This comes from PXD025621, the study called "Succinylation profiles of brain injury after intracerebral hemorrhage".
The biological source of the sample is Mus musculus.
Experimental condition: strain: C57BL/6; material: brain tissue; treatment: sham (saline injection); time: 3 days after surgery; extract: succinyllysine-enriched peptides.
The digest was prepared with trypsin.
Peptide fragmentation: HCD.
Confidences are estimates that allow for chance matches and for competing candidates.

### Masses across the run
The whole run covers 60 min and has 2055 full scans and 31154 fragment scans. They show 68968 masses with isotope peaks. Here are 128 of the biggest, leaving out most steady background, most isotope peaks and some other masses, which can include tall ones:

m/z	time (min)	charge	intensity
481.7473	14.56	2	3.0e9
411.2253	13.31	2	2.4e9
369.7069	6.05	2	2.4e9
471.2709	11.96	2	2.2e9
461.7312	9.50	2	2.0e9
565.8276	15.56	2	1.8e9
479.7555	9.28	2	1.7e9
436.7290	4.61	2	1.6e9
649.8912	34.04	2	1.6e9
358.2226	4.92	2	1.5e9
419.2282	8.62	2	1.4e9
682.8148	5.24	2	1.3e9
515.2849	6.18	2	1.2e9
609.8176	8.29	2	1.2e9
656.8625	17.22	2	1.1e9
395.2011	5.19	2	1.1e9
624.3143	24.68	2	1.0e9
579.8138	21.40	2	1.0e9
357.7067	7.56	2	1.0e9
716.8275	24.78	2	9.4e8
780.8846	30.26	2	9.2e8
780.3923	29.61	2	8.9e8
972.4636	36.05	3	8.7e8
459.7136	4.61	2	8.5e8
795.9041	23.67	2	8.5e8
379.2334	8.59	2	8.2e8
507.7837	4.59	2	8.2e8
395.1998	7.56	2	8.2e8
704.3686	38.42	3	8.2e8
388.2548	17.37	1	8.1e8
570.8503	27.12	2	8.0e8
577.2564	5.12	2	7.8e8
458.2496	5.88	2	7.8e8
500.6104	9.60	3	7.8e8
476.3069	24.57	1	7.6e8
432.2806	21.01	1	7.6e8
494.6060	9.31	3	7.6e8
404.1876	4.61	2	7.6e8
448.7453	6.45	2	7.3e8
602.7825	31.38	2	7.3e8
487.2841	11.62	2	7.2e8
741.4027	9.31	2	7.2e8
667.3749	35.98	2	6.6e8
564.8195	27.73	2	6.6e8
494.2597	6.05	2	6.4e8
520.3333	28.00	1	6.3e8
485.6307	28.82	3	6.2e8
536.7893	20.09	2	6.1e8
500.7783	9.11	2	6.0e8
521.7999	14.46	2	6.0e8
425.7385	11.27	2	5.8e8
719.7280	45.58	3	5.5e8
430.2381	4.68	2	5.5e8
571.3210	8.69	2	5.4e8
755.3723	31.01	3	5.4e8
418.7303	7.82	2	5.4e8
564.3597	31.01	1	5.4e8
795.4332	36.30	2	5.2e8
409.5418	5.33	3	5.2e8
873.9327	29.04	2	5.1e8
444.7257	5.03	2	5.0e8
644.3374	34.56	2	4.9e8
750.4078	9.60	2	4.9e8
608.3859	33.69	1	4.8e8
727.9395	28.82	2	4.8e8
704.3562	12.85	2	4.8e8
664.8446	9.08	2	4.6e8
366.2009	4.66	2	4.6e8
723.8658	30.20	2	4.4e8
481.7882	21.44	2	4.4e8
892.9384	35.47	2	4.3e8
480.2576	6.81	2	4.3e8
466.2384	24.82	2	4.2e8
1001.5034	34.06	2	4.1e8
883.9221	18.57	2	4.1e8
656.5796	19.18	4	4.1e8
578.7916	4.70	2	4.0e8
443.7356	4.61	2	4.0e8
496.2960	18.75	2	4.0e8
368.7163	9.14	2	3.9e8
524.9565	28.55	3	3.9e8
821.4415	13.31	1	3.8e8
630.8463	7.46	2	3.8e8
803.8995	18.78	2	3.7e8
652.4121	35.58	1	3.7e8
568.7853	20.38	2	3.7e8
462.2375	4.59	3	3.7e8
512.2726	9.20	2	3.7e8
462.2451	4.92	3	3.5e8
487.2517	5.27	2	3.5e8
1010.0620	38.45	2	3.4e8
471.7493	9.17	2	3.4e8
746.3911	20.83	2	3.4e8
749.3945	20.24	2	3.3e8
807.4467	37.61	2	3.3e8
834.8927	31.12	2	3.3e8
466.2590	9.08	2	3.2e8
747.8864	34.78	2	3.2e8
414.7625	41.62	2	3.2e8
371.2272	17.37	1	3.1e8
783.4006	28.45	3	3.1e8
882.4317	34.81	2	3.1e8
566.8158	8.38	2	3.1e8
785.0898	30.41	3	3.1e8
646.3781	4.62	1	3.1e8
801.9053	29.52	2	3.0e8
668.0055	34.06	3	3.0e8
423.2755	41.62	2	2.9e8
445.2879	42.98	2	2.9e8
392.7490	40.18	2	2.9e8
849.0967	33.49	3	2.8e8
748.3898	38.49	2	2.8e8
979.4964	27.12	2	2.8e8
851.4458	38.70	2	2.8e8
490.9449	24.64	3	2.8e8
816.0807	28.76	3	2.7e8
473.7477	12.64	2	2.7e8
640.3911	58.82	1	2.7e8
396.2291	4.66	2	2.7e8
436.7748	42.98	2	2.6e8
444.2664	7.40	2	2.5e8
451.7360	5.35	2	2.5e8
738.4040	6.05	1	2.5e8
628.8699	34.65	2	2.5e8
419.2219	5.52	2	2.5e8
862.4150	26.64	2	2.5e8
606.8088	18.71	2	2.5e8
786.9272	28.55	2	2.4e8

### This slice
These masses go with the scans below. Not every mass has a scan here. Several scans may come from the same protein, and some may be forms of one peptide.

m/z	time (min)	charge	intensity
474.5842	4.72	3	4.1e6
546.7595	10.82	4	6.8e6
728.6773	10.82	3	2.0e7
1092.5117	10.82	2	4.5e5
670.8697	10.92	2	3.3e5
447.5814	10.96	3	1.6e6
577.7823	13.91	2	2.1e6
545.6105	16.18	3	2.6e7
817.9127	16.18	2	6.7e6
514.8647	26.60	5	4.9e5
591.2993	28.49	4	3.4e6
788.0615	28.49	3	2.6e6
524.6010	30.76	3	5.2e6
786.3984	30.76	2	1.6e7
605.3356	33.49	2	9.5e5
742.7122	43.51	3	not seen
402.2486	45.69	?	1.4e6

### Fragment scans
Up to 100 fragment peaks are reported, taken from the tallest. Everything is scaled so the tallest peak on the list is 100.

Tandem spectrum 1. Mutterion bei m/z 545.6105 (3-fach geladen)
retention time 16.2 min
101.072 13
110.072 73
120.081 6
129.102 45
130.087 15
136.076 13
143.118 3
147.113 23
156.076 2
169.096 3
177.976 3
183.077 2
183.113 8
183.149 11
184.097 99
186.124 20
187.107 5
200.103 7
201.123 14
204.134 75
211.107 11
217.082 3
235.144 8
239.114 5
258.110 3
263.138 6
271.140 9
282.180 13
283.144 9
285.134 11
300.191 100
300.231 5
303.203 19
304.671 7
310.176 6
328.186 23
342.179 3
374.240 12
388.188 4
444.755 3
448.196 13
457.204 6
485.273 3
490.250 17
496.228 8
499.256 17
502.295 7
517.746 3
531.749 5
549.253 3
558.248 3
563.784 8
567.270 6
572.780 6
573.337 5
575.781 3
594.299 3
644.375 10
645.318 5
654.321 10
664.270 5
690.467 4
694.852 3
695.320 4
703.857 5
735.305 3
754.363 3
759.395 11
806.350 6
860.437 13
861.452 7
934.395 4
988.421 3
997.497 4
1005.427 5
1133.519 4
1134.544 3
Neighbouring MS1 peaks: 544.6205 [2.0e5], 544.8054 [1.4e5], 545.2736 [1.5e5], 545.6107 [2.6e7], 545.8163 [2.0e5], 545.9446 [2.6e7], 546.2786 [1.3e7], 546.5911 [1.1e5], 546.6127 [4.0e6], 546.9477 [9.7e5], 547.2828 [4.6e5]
Putative IDs: {"K[Succinyl]VYFHTDAAQAVGK": "confident"}
Source protein: Cysteine desulfurase (Nfs1, Q9Z1J3)
Peak assignments: immonium Q 101.07; immonium H 110.07; immonium F 120.08; y1-18 129.10; y1-17 130.09; immonium Y 136.08; y1 147.11; y2-18 186.12; y2-17 187.11; internal AQ 200.10; a1 201.12; y2 204.13; internal TD 217.08; internal VY-28 235.14; internal HT 239.11; internal DAA 258.11; internal VY 263.14; internal AAQ 271.14; internal FH 285.13; a2 300.19; y3 303.20; b2-18 310.18; b2 328.19; internal AAQA 342.18; y4 374.24; b5(2+) 388.19; internal YFH 448.20; y5-17 485.27; y10-18(2+) 490.25; b7(2+) 496.23; y10(2+) 499.26; y5 502.30; b8(2+) 531.75; y11-18(2+) 563.78; b9(2+) 567.27; y11(2+) 572.78; y6 573.34; y7 644.38; y12-18(2+) 645.32; y12(2+) 654.32; y13-18(2+) 694.85; y13(2+) 703.86; y8 759.40; y9 860.44; y10 997.50; b9 1133.52

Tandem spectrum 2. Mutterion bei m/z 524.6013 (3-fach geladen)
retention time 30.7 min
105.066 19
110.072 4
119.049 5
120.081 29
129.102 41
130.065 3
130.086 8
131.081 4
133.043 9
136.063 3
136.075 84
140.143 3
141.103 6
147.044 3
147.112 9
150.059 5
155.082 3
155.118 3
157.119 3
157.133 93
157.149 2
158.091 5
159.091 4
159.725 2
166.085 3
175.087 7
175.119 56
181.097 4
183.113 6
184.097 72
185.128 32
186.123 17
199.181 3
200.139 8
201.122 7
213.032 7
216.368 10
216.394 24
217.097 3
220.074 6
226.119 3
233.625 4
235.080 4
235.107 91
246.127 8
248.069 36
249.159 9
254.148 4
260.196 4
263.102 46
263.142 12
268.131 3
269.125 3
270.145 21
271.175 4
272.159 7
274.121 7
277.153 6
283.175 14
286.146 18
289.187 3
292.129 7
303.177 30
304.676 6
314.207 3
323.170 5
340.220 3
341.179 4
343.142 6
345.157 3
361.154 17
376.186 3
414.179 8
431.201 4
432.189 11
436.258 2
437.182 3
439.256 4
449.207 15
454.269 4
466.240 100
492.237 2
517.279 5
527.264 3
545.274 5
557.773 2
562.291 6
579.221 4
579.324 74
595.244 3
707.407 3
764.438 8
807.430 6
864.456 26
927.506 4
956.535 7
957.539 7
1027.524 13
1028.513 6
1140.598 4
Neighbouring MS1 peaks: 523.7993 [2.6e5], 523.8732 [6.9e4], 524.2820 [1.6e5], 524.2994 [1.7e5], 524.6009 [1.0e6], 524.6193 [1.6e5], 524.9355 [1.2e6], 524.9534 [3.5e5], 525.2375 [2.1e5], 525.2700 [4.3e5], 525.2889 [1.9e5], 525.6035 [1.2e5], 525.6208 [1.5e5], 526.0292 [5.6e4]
Putative IDs: {"ALSC[Carbamidomethyl]LYGK[Succinyl]IYQR": "confident"}
Source protein: Kynurenine--oxoglutarate transaminase 3 (Kyat3, Q71RI9)
Peak assignments: immonium C(cam) 133.04; immonium Y 136.08; a2 157.13; y1-17 158.09; y1 175.12; internal LS-18 183.11; b2 185.13; internal LS 201.12; internal SC[Carbamidomethyl]-28 220.07; y3(2+) 233.63; internal C[Carbamidomethyl]L-28 246.13; internal SC[Carbamidomethyl] 248.07; internal LY-28 249.16; b3-18 254.15; b3 272.16; internal C[Carbamidomethyl]L 274.12; internal LY 277.15; internal YQ 292.13; y2 303.18; internal LSC[Carbamidomethyl]-18 343.14; internal LSC[Carbamidomethyl] 361.15; b4-18 414.18; b4 432.19; internal C[Carbamidomethyl]LY 437.18; y3 466.24; a5 517.28; b5-18 527.26; b5 545.27; y4 579.32; y5 807.43; y6 864.46; y7 1027.52; y8 1140.60

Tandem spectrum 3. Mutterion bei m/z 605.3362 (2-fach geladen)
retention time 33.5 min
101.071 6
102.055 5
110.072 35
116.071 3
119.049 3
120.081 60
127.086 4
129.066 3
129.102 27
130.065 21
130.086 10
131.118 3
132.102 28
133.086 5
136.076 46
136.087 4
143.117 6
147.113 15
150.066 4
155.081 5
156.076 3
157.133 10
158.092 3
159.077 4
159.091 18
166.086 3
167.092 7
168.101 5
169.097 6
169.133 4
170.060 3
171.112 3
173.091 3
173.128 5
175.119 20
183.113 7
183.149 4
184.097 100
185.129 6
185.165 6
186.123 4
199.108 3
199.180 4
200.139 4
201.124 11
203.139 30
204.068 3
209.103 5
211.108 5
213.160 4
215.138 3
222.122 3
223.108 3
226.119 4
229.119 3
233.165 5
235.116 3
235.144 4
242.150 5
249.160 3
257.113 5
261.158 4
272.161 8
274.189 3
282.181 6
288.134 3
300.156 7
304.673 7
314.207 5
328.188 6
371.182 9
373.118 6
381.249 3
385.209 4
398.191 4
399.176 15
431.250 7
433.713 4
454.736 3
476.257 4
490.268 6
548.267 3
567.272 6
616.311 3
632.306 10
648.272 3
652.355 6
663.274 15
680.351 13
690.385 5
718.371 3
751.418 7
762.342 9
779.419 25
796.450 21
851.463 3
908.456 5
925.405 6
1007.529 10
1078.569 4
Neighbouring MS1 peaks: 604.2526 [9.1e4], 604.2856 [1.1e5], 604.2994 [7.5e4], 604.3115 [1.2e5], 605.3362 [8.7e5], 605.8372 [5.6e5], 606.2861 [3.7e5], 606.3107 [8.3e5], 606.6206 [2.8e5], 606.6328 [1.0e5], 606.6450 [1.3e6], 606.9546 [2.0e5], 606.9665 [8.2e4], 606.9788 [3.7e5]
Putative IDs: {"GFGHPALVK[Succinyl]AL": "fairly confident"}
Source protein: Kynurenine--oxoglutarate transaminase 3 (Kyat3, Q71RI9)
Peak assignments: immonium H 110.07; immonium F 120.08; y1 132.10; y2-18 185.13; y2 203.14; internal PAL 282.18; a4 371.18; internal PALV 381.25; b4 399.18; y3 431.25; b6 567.27; a7 652.36; b7 680.35; b8 779.42; b9 1007.53; b10 1078.57

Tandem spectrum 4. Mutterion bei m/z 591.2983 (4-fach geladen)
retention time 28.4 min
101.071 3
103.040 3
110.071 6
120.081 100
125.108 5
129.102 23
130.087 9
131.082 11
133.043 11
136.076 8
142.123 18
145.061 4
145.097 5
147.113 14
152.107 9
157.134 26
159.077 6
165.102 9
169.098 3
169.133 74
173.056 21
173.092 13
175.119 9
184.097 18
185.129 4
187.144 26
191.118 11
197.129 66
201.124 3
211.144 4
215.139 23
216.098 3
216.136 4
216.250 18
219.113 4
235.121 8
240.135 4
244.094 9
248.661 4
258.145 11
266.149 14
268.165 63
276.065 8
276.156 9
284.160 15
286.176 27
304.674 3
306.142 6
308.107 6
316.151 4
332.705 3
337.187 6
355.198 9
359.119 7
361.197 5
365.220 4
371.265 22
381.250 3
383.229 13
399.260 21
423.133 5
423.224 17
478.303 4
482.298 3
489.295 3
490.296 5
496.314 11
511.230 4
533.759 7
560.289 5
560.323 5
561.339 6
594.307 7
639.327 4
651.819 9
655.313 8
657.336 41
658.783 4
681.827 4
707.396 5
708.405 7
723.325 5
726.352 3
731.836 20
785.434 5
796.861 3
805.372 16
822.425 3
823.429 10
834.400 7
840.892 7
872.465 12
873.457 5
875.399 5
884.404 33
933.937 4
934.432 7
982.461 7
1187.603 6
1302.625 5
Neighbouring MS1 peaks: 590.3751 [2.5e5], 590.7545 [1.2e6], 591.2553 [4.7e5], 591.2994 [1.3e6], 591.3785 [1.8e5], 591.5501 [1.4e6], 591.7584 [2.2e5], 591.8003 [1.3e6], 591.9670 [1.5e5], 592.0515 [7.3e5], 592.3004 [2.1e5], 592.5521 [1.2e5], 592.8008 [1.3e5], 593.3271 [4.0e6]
Putative IDs: {"LTAIPVSAFC[Carbamidomethyl]DSK[Succinyl]SKPHFEK": "confident"}
Source protein: Kynurenine--oxoglutarate transaminase 3 (Kyat3, Q71RI9)
Peak assignments: immonium H 110.07; immonium F 120.08; y1-18 129.10; y1-17 130.09; internal SA-28 131.08; immonium C(cam) 133.04; internal TA-28 145.10; y1 147.11; internal AI-28 157.13; internal SA 159.08; internal TA 173.09; internal AI 185.13; a2 187.14; internal AF-28 191.12; b2-18 197.13; internal IP 211.14; b2 215.14; internal SK 216.14; internal AF 219.11; internal PH 235.12; y2-18 258.15; internal PVS-18 266.15; b3-18 268.17; internal C[Carbamidomethyl]D 276.07; y2 276.16; internal PVS 284.16; b3 286.18; internal SAF 306.14; internal FC[Carbamidomethyl] 308.11; internal SK[Succinyl] 316.15; internal PVSA 355.20; a4 371.27; b4-18 381.25; internal TAIP 383.23; b4 399.26; internal FC[Carbamidomethyl]D 423.13; y3 423.22; b5-18 478.30; b5 496.31; internal PHFE 511.23; y4 560.29; y9(2+) 594.31; y5-18 639.33; y10(2+) 651.82; y16(3+) 655.31; y5 657.34; y11-17(2+) 723.33; y11(2+) 731.84; y6 785.43; y12-17(2+) 796.86; y12(2+) 805.37; y13(2+) 840.89; y7 872.47; y14-18(2+) 875.40; y14(2+) 884.40; y15(2+) 933.94; y15(2+) 13C 934.43; y16(2+) 982.46; y9 1187.60; y10 1302.63

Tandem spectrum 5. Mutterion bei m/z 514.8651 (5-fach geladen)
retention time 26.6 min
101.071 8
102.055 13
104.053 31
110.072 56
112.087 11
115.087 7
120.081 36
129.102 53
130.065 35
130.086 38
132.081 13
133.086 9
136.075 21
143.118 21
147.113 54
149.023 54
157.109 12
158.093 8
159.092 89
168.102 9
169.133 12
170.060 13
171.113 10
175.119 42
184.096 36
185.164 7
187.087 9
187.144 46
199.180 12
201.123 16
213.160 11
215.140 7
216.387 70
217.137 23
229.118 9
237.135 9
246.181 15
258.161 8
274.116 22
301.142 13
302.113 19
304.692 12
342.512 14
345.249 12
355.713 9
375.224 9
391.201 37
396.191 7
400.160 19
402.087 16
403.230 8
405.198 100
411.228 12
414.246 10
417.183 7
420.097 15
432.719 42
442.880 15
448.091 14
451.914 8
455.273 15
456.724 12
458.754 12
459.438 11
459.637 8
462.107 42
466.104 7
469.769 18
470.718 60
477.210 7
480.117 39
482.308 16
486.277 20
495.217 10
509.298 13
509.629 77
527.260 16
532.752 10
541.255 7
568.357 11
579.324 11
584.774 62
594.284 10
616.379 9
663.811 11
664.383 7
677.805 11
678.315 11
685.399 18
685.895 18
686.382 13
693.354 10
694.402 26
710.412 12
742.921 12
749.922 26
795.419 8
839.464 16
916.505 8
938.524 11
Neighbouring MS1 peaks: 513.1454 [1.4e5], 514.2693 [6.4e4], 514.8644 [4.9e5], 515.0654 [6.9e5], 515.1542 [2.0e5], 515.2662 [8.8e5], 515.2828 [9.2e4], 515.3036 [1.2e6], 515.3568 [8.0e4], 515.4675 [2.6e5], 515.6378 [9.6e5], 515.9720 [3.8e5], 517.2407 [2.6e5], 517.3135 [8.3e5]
Putative IDs: not identified

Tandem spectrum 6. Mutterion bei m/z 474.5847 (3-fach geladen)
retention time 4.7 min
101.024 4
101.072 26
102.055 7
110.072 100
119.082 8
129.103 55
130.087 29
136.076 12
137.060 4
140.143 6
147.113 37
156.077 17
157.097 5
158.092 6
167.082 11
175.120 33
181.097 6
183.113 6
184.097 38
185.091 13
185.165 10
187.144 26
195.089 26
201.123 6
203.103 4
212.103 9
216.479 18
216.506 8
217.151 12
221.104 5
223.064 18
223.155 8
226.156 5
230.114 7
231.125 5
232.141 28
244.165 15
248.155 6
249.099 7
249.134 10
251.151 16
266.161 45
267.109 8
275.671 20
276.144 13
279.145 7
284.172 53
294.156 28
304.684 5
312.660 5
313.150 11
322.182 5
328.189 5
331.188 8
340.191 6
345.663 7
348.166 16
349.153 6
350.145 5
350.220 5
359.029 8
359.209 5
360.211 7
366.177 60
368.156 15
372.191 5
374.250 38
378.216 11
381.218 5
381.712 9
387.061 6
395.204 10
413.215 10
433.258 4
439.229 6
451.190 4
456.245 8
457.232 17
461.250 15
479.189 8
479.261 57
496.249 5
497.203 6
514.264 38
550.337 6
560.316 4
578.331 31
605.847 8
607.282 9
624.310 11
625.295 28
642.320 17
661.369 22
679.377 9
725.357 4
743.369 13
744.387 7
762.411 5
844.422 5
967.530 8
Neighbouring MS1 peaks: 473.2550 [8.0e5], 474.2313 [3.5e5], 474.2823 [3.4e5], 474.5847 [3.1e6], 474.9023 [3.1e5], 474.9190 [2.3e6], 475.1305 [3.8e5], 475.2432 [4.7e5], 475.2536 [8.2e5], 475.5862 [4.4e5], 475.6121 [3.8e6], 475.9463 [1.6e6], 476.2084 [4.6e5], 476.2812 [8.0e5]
Putative IDs: {"K[Succinyl]HLVTTQTEHK": "confident"}
Source protein: Cysteine desulfurase (Nfs1, Q9Z1J3)
Peak assignments: immonium Q 101.07; immonium E 102.06; immonium H 110.07; y1-18 129.10; y1-17 130.09; y1 147.11; internal TT-18 185.09; a1 201.12; internal TT 203.10; internal TQ-18 212.10; internal HL-28 223.16; internal TQ 230.11; internal EH-18 249.10; internal HL 251.15; y2-18 266.16; internal EH 267.11; y2 284.17; y5-18(2+) 312.66; y5-17(2+) 313.15; b5-18(2+) 331.19; b5(2+) 340.19; b2-18 348.17; b2-17 349.15; internal TEH-18 350.15; internal HLV 350.22; b2 366.18; internal TEH 368.16; y6(2+) 372.19; b6-18(2+) 381.71; y3-18 395.20; y3 413.22; b3-18 461.25; b3 479.26; y4-18 496.25; y4 514.26; a4 550.34; b4-18 560.32; b4 578.33; y5-18 624.31; y5-17 625.30; y5 642.32; b5-18 661.37; b5 679.38; y6-18 725.36; y6 743.37; b6-18 762.41; y7 844.42

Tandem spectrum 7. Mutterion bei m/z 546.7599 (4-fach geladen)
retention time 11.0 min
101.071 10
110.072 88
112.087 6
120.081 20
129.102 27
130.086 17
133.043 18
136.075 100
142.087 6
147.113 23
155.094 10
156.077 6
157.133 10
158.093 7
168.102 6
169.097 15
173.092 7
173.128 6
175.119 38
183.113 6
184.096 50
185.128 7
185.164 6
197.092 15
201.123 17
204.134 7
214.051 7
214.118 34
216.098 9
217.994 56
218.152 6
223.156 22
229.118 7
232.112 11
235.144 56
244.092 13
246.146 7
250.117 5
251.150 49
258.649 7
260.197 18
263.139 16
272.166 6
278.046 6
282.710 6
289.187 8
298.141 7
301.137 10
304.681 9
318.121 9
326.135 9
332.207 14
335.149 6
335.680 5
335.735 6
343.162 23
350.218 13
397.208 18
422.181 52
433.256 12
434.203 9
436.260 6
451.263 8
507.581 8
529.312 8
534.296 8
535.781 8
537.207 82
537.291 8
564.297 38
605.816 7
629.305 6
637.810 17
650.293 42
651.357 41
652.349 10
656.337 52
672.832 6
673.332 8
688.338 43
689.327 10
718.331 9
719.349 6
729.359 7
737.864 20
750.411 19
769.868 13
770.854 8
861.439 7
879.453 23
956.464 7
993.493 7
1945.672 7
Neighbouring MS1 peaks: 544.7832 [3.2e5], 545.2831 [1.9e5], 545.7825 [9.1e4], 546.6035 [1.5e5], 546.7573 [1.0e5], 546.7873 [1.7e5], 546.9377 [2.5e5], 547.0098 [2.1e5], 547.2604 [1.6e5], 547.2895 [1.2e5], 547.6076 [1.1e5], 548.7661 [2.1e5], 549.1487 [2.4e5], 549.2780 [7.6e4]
Putative IDs: {"HLVTTQTEHK[Succinyl]C[Carbamidomethyl]VLDSC[Carbamidomethyl]R": "confident"}
Source protein: Cysteine desulfurase (Nfs1, Q9Z1J3)
Peak assignments: immonium Q 101.07; immonium H 110.07; immonium R-17 112.09; immonium C(cam) 133.04; y1-17 158.09; y1 175.12; a2 223.16; b2 251.15; y2-17 318.12; b3-18 332.21; y2 335.15; b3 350.22; y3 422.18; b4-18 433.26; b4 451.26; y4 537.21; y5 650.29; b11(2+) 718.33

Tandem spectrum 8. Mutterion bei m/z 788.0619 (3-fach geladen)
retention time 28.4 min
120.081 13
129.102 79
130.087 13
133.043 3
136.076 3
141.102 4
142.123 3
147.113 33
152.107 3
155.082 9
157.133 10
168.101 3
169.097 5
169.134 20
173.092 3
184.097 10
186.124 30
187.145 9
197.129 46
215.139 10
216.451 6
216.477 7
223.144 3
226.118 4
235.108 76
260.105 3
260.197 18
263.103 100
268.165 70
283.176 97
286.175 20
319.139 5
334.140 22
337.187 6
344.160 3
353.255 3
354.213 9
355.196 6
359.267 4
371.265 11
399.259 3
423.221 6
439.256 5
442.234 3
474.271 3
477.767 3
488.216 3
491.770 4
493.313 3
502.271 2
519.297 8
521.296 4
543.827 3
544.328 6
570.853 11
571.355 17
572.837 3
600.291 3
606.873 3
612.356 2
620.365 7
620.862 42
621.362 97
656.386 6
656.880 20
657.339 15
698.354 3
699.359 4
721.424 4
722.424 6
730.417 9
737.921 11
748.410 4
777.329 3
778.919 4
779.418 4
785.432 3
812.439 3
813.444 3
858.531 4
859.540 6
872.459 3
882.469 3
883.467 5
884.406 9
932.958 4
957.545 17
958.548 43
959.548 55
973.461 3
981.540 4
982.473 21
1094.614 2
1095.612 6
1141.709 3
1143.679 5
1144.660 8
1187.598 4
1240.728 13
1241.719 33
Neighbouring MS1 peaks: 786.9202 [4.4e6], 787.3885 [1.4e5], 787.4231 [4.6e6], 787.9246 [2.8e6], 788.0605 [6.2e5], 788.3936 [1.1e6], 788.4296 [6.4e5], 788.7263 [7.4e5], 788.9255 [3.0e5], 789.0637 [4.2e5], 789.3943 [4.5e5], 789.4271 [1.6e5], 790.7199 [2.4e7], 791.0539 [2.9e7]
The same neutral mass as scan 4, at another charge and at about the same time. Shared peaks include scan 4's y1, y3, y5, y6, y7, y9, y14(2+) and y16(2+).
Putative IDs: {"LTAIPVSAFC[Carbamidomethyl]DSK[Succinyl]SKPHFEK": "confident"}
Source protein: Kynurenine--oxoglutarate transaminase 3 (Kyat3, Q71RI9)
Peak assignments: immonium F 120.08; y1-18 129.10; y1-17 130.09; immonium C(cam) 133.04; y1 147.11; a2 187.15; b2-18 197.13; b2 215.14; b3-18 268.17; b3 286.18; internal PVSA 355.20; a4 371.27; b4 399.26; y3 423.22; y5 657.34; y6 785.43; y7 872.46; y14(2+) 884.41; y16-18(2+) 973.46; y16(2+) 982.47; y9 1187.60

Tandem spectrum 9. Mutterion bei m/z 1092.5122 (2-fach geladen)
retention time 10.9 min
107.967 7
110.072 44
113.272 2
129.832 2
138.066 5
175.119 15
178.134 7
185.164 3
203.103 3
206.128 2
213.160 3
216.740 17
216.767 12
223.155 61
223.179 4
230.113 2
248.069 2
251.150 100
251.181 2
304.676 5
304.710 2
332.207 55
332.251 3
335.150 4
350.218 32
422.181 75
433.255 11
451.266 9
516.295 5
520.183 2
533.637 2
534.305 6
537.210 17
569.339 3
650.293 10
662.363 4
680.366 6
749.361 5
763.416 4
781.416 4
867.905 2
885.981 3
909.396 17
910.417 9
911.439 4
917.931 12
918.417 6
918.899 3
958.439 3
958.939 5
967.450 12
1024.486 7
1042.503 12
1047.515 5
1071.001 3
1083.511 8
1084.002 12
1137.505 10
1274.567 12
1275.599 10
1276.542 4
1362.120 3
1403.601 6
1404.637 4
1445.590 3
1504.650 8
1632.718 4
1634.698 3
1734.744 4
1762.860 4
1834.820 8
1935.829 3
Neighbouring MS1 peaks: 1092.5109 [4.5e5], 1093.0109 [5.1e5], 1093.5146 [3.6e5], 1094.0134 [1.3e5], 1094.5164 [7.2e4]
The same neutral mass as scan 7, in a different charge state and at about the same time. Recurring here: that scan's b2, b3, b4, y1, y2, y3, y4 and y5.
Putative IDs: {"HLVTTQTEHK[Succinyl]C[Carbamidomethyl]VLDSC[Carbamidomethyl]R": "confident"}
Source protein: Cysteine desulfurase (Nfs1, Q9Z1J3)
Peak assignments: immonium H 110.07; y1 175.12; internal LV-28 185.16; internal TT 203.10; internal LV 213.16; a2 223.16; internal TQ 230.11; internal SC[Carbamidomethyl] 248.07; b2 251.15; b3-18 332.21; y2 335.15; b3 350.22; y3 422.18; b4-18 433.26; b4 451.27; y4-17 520.18; b5-18 534.31; y4 537.21; y5 650.29; b6-18 662.36; b6 680.37; y6 749.36; b7-18 763.42; b7 781.42; y7 909.40; y15-18(2+) 958.44; y15-17(2+) 958.94; y15(2+) 967.45; b9 1047.52; p-18(2+) 1083.51; p-17(2+) 1084.00; y8 1137.51; y9 1274.57; y10 1403.60; y11 1504.65; y12 1632.72; b14 1762.86; y14 1834.82

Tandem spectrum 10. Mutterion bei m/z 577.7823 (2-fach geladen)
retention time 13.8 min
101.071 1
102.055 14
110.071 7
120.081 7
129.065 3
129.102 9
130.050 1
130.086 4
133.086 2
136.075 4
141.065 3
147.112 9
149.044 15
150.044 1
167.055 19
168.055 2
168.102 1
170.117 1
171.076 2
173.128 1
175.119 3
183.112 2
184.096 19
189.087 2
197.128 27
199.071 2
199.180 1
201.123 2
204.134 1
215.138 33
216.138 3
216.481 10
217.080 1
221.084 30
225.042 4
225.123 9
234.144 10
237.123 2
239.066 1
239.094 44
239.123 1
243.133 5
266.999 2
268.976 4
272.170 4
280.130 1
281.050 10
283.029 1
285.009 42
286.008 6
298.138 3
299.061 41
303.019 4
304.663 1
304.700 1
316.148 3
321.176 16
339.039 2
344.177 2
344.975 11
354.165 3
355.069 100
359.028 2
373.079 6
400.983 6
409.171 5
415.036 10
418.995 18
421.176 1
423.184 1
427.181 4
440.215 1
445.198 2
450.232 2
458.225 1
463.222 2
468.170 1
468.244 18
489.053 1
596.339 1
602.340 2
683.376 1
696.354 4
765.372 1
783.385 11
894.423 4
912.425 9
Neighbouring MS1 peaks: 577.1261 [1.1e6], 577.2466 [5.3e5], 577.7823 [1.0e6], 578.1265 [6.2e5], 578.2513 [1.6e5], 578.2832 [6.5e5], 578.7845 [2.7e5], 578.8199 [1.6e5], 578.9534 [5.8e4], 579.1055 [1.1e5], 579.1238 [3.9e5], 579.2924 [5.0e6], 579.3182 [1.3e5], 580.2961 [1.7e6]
Putative IDs: {"ELESK[Succinyl]FSSK": "confident"}
Source protein: Kynurenine--oxoglutarate transaminase 3 (Kyat3, Q71RI9)
Peak assignments: a1 102.06; immonium F 120.08; y1-18 129.10; y1-17 130.09; y1 147.11; a2 215.14; b2-18 225.12; y2 234.14; b2 243.13; y3 321.18; a3 344.18; b3-18 354.17; y4-18 450.23; y4 468.24; y5 696.35; y6-18 765.37; y6 783.39; y7-18 894.42; y7 912.43

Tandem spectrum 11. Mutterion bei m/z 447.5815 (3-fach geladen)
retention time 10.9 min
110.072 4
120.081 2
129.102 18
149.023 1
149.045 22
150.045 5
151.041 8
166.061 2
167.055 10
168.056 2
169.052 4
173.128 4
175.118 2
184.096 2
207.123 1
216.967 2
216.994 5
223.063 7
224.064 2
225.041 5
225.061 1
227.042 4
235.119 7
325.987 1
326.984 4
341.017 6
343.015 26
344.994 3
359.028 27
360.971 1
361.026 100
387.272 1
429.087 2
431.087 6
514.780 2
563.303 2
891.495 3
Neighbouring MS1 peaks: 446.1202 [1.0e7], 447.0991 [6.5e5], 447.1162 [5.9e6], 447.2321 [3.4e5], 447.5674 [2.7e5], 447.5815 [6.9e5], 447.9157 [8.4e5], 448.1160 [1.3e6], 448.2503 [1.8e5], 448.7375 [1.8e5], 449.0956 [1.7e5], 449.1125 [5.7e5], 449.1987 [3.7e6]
Putative IDs: {"SKPHFEK[Succinyl]LVR": "fairly confident"}
Source protein: Kynurenine--oxoglutarate transaminase 3 (Kyat3, Q71RI9)
Peak assignments: immonium H 110.07; immonium F 120.08; y1 175.12; y3 387.27; y7(2+) 514.78; y8(2+) 563.30; y6 891.50

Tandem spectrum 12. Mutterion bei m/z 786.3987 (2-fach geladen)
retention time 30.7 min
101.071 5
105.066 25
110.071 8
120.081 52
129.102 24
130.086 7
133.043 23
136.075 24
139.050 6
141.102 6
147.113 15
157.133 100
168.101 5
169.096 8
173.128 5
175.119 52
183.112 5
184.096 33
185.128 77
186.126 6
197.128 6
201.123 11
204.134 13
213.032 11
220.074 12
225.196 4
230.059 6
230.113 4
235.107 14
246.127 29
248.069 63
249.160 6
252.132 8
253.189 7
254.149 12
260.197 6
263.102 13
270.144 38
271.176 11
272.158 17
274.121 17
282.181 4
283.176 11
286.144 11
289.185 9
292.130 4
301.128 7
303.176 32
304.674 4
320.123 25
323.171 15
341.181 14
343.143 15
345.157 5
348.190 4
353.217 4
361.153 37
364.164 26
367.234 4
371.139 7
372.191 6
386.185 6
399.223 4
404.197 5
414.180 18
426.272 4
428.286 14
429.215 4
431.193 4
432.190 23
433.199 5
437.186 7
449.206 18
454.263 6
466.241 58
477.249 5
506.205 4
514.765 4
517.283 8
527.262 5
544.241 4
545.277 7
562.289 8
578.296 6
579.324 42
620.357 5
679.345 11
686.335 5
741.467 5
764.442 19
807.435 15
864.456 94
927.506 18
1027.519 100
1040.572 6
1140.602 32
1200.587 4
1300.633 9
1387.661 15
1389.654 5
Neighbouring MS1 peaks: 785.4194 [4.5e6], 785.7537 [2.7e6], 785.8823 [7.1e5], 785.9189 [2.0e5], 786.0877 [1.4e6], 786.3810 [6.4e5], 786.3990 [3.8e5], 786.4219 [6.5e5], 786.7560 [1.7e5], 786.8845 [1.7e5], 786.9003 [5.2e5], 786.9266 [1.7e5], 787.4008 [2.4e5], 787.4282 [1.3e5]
Same neutral mass as scan 2, in a different charge state and at about the same time. Shared peaks include that scan's y1, y2, y3, y4, y5, y6, y7 and y8.
Putative IDs: {"ALSC[Carbamidomethyl]LYGK[Succinyl]IYQR": "confident"}
Source protein: Kynurenine--oxoglutarate transaminase 3 (Kyat3, Q71RI9)
Peak assignments: immonium Q 101.07; immonium C(cam) 133.04; immonium Y 136.08; a2 157.13; internal LS-28 173.13; y1 175.12; internal LS-18 183.11; b2 185.13; internal LS 201.12; internal SC[Carbamidomethyl]-28 220.07; internal SC[Carbamidomethyl]-18 230.06; internal C[Carbamidomethyl]L-28 246.13; internal SC[Carbamidomethyl] 248.07; b3-18 254.15; b3 272.16; internal C[Carbamidomethyl]L 274.12; internal YQ 292.13; y2 303.18; internal LSC[Carbamidomethyl]-18 343.14; internal LSC[Carbamidomethyl] 361.15; internal GK[Succinyl]I 399.22; a4 404.20; b4-18 414.18; b4 432.19; internal C[Carbamidomethyl]LY 437.19; y3 466.24; a5 517.28; b5-18 527.26; b5 545.28; internal LYGK[Succinyl] 562.29; y4 579.32; y5 807.44; y6 864.46; y7 1027.52; y8 1140.60; y9 1300.63; y10 1387.66

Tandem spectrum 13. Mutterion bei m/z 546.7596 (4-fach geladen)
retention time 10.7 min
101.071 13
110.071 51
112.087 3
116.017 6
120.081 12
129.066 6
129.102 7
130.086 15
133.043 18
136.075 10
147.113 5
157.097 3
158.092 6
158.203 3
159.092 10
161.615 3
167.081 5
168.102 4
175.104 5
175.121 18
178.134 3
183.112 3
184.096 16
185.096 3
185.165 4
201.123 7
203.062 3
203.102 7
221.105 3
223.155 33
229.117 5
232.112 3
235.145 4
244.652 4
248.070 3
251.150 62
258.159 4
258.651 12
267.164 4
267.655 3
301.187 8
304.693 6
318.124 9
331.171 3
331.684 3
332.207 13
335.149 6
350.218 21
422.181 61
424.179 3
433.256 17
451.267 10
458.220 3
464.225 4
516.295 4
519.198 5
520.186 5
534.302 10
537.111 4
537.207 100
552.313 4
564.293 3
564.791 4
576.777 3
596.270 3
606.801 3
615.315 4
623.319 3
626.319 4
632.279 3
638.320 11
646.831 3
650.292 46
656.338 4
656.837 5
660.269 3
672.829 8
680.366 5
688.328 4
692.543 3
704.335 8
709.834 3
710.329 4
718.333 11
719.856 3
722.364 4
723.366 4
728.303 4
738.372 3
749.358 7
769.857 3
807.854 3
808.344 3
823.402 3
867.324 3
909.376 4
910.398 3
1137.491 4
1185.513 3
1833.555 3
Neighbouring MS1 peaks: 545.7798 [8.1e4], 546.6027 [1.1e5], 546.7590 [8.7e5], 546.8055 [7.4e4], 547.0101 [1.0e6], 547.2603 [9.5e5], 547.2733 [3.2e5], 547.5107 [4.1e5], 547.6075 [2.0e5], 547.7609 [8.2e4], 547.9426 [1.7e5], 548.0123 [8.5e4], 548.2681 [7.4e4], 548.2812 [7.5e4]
The same neutral mass as scan 9, in a different charge state and at about the same time. The peaks in common include that scan's b6, y1, y2, y3, y4, y5, y6 and y8.
Putative IDs: {"HLVTTQTEHK[Succinyl]C[Carbamidomethyl]VLDSC[Carbamidomethyl]R": "confident"}
Source protein: Cysteine desulfurase (Nfs1, Q9Z1J3)
Peak assignments: immonium Q 101.07; immonium H 110.07; immonium R-17 112.09; immonium C(cam) 133.04; y1-17 158.09; y1 175.12; internal VT-18 183.11; internal VT 201.12; internal TT 203.10; a2 223.16; internal LD 229.12; internal SC[Carbamidomethyl] 248.07; b2 251.15; b5-18(2+) 267.66; y2-17 318.12; b6-18(2+) 331.68; b3-18 332.21; y2 335.15; b3 350.22; y3 422.18; b4-18 433.26; b4 451.27; y4-18 519.20; y4-17 520.19; b5-18 534.30; y4 537.21; b5 552.31; internal TEHK[Succinyl] 596.27; y5-18 632.28; b10(2+) 638.32; y5 650.29; b6 680.37; b11(2+) 718.33; y6 749.36; y12-18(2+) 807.85; y12-17(2+) 808.34; y8 1137.49

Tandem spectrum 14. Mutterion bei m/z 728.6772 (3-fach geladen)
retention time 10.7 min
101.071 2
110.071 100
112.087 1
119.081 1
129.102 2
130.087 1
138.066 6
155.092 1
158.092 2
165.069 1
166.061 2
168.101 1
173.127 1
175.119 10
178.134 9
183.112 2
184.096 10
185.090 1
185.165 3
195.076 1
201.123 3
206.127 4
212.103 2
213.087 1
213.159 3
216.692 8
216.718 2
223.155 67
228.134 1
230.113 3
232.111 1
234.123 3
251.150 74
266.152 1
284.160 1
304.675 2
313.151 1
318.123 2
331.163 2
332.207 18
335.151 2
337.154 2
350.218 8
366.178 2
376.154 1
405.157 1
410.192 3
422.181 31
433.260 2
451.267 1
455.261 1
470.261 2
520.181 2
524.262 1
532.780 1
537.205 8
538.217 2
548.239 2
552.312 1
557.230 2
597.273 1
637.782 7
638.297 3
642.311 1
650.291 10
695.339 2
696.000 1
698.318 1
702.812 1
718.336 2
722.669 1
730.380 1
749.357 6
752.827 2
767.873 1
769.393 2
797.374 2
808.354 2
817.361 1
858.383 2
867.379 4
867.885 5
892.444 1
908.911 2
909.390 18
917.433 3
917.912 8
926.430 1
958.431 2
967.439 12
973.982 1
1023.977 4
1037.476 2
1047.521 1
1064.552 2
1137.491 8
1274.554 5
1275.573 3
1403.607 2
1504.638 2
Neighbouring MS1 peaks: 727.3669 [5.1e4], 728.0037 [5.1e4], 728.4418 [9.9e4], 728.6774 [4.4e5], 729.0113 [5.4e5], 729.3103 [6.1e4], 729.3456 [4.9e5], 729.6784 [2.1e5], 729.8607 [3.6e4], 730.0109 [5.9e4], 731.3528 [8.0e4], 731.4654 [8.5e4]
The same neutral mass as scan 9, in a different charge state and at about the same time. Recurring here: scan 9's y5, y6, y7, y8, y9, y10, y11 and y15(2+).
Putative IDs: {"HLVTTQTEHK[Succinyl]C[Carbamidomethyl]VLDSC[Carbamidomethyl]R": "confident"}
Source protein: Cysteine desulfurase (Nfs1, Q9Z1J3)
Peak assignments: immonium Q 101.07; immonium H 110.07; immonium R-17 112.09; y1-17 158.09; internal VT-28 173.13; y1 175.12; internal VT-18 183.11; internal LV-28 185.17; internal VT 201.12; internal TQ-18 212.10; internal LV 213.16; a2 223.16; internal TQ 230.11; b2 251.15; y2-17 318.12; b3-18 332.21; y2 335.15; b3 350.22; y6-18(2+) 366.18; y3-17 405.16; y3 422.18; b4-18 433.26; b4 451.27; y4-17 520.18; b9(2+) 524.26; y4 537.21; b5 552.31; y9(2+) 637.78; y5 650.29; b11(2+) 718.34; p-18(3+) 722.67; y6 749.36; y11(2+) 752.83; b12(2+) 767.87; y12-17(2+) 808.35; y13-18(2+) 858.38; y13(2+) 867.38; y13(2+) 13C 867.89; b8-18 892.44; y14-18(2+) 908.91; y7 909.39; y14(2+) 917.91; y15-18(2+) 958.43; y15(2+) 967.44; y16(2+) 1023.98; b9 1047.52; y8 1137.49; y9 1274.55; y10 1403.61; y11 1504.64

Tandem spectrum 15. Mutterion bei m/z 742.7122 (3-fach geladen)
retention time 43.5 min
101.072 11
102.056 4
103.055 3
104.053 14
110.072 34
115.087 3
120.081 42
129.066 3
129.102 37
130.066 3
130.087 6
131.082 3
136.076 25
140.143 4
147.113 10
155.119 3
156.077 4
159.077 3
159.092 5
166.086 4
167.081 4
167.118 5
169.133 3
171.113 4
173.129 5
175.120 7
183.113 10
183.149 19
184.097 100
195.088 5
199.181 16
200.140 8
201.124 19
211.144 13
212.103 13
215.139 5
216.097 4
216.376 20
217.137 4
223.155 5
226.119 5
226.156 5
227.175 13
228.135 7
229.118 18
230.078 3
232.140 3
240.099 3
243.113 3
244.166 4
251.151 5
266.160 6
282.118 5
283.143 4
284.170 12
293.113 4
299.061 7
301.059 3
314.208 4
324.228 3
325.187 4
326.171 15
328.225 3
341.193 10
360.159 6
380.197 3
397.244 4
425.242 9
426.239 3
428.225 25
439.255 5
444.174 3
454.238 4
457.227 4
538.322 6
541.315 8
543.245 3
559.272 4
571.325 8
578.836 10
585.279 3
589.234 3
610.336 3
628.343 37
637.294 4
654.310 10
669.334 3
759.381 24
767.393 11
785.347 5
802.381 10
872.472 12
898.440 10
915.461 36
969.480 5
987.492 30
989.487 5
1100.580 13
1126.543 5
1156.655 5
Putative IDs: {"IPLDVNDMK[Succinyl]IDLMSISGHK": "confident"}
Source protein: Cysteine desulfurase (Nfs1, Q9Z1J3)
Peak assignments: immonium M 104.05; immonium H 110.07; y1-18 129.10; y1-17 130.09; y1 147.11; a2 183.15; b2 211.14; y2-18 266.16; internal SGH 282.12; y2 284.17; b3 324.23; internal PLD 326.17; y3 341.19; internal DLM 360.16; y7(2+) 380.20; internal PLDV 425.24; y4 428.23; b4 439.26; internal DVND 444.17; internal K[Succinyl]ID 457.23; b5 538.32; y5 541.32; y6-18 610.34; y6 628.34; internal PLDVND 654.31; y7 759.38; b7 767.39; y8 872.47; b8 898.44; y9-18 969.48; y9 987.49; y10 1100.58; b9 1126.54

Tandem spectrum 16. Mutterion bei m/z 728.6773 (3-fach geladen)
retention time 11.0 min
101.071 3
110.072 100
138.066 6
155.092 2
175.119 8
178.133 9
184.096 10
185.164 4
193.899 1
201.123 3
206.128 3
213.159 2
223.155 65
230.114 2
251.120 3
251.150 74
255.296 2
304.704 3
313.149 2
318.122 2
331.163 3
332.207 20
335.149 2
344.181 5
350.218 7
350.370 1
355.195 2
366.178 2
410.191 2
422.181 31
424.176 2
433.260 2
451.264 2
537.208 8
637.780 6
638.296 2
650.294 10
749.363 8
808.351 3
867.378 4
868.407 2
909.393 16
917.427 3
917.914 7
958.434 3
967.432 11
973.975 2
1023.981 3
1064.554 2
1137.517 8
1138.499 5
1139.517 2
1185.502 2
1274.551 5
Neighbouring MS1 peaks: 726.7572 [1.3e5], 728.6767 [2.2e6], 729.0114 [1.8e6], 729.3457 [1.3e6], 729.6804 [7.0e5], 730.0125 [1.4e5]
Same neutral mass as scan 9, in a different charge state and at about the same time. The peaks in common include scan 9's y3, y4, y5, y6, y7, y8, y9 and y15(2+).
Putative IDs: {"HLVTTQTEHK[Succinyl]C[Carbamidomethyl]VLDSC[Carbamidomethyl]R": "confident"}
Source protein: Cysteine desulfurase (Nfs1, Q9Z1J3)
Peak assignments: immonium Q 101.07; immonium H 110.07; y1 175.12; internal LV-28 185.16; internal VT 201.12; internal LV 213.16; a2 223.16; internal TQ 230.11; b2 251.15; internal TTQ-18 313.15; y2-17 318.12; internal TTQ 331.16; b3-18 332.21; y2 335.15; b3 350.22; y6-18(2+) 366.18; y3 422.18; b4-18 433.26; b4 451.26; y4 537.21; y9(2+) 637.78; y5 650.29; y6 749.36; y12-17(2+) 808.35; y13(2+) 867.38; y7 909.39; y14(2+) 917.91; y15-18(2+) 958.43; y15(2+) 967.43; y16(2+) 1023.98; y8 1137.52; y9 1274.55

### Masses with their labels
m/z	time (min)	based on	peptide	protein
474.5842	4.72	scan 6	K[Succinyl]HLVTTQTEHK	Nfs1
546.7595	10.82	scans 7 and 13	HLVTTQTEHK[Succinyl]C[Carbamidomethyl]VLDSC[Carbamidomethyl]R	Nfs1
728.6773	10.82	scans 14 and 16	HLVTTQTEHK[Succinyl]C[Carbamidomethyl]VLDSC[Carbamidomethyl]R	Nfs1
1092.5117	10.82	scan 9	HLVTTQTEHK[Succinyl]C[Carbamidomethyl]VLDSC[Carbamidomethyl]R	Nfs1
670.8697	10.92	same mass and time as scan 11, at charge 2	SKPHFEK[Succinyl]LVR	Kyat3
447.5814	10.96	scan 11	SKPHFEK[Succinyl]LVR	Kyat3
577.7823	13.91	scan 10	ELESK[Succinyl]FSSK	Kyat3
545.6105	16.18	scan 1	K[Succinyl]VYFHTDAAQAVGK	Nfs1
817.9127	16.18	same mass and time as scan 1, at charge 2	K[Succinyl]VYFHTDAAQAVGK	Nfs1
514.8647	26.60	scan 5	not assigned	-
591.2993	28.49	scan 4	LTAIPVSAFC[Carbamidomethyl]DSK[Succinyl]SKPHFEK	Kyat3
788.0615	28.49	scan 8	LTAIPVSAFC[Carbamidomethyl]DSK[Succinyl]SKPHFEK	Kyat3
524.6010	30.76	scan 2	ALSC[Carbamidomethyl]LYGK[Succinyl]IYQR	Kyat3
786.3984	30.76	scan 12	ALSC[Carbamidomethyl]LYGK[Succinyl]IYQR	Kyat3
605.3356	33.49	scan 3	GFGHPALVK[Succinyl]AL	Kyat3
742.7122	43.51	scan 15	IPLDVNDMK[Succinyl]IDLMSISGHK	Nfs1
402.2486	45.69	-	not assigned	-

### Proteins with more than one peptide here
- Scans 1, 6, 7, 9, 13, 14, 15 and 16: 4 peptides of Cysteine desulfurase (Nfs1, Q9Z1J3). These scans cover residues 149-166 and 228-260 of its 459 residues.
- Scans 2, 3, 4, 8, 10, 11 and 12: 5 peptides of Kynurenine--oxoglutarate transaminase 3 (Kyat3, Q71RI9). These scans cover residues 101-121, 200-208 and 408-430 of its 455 residues.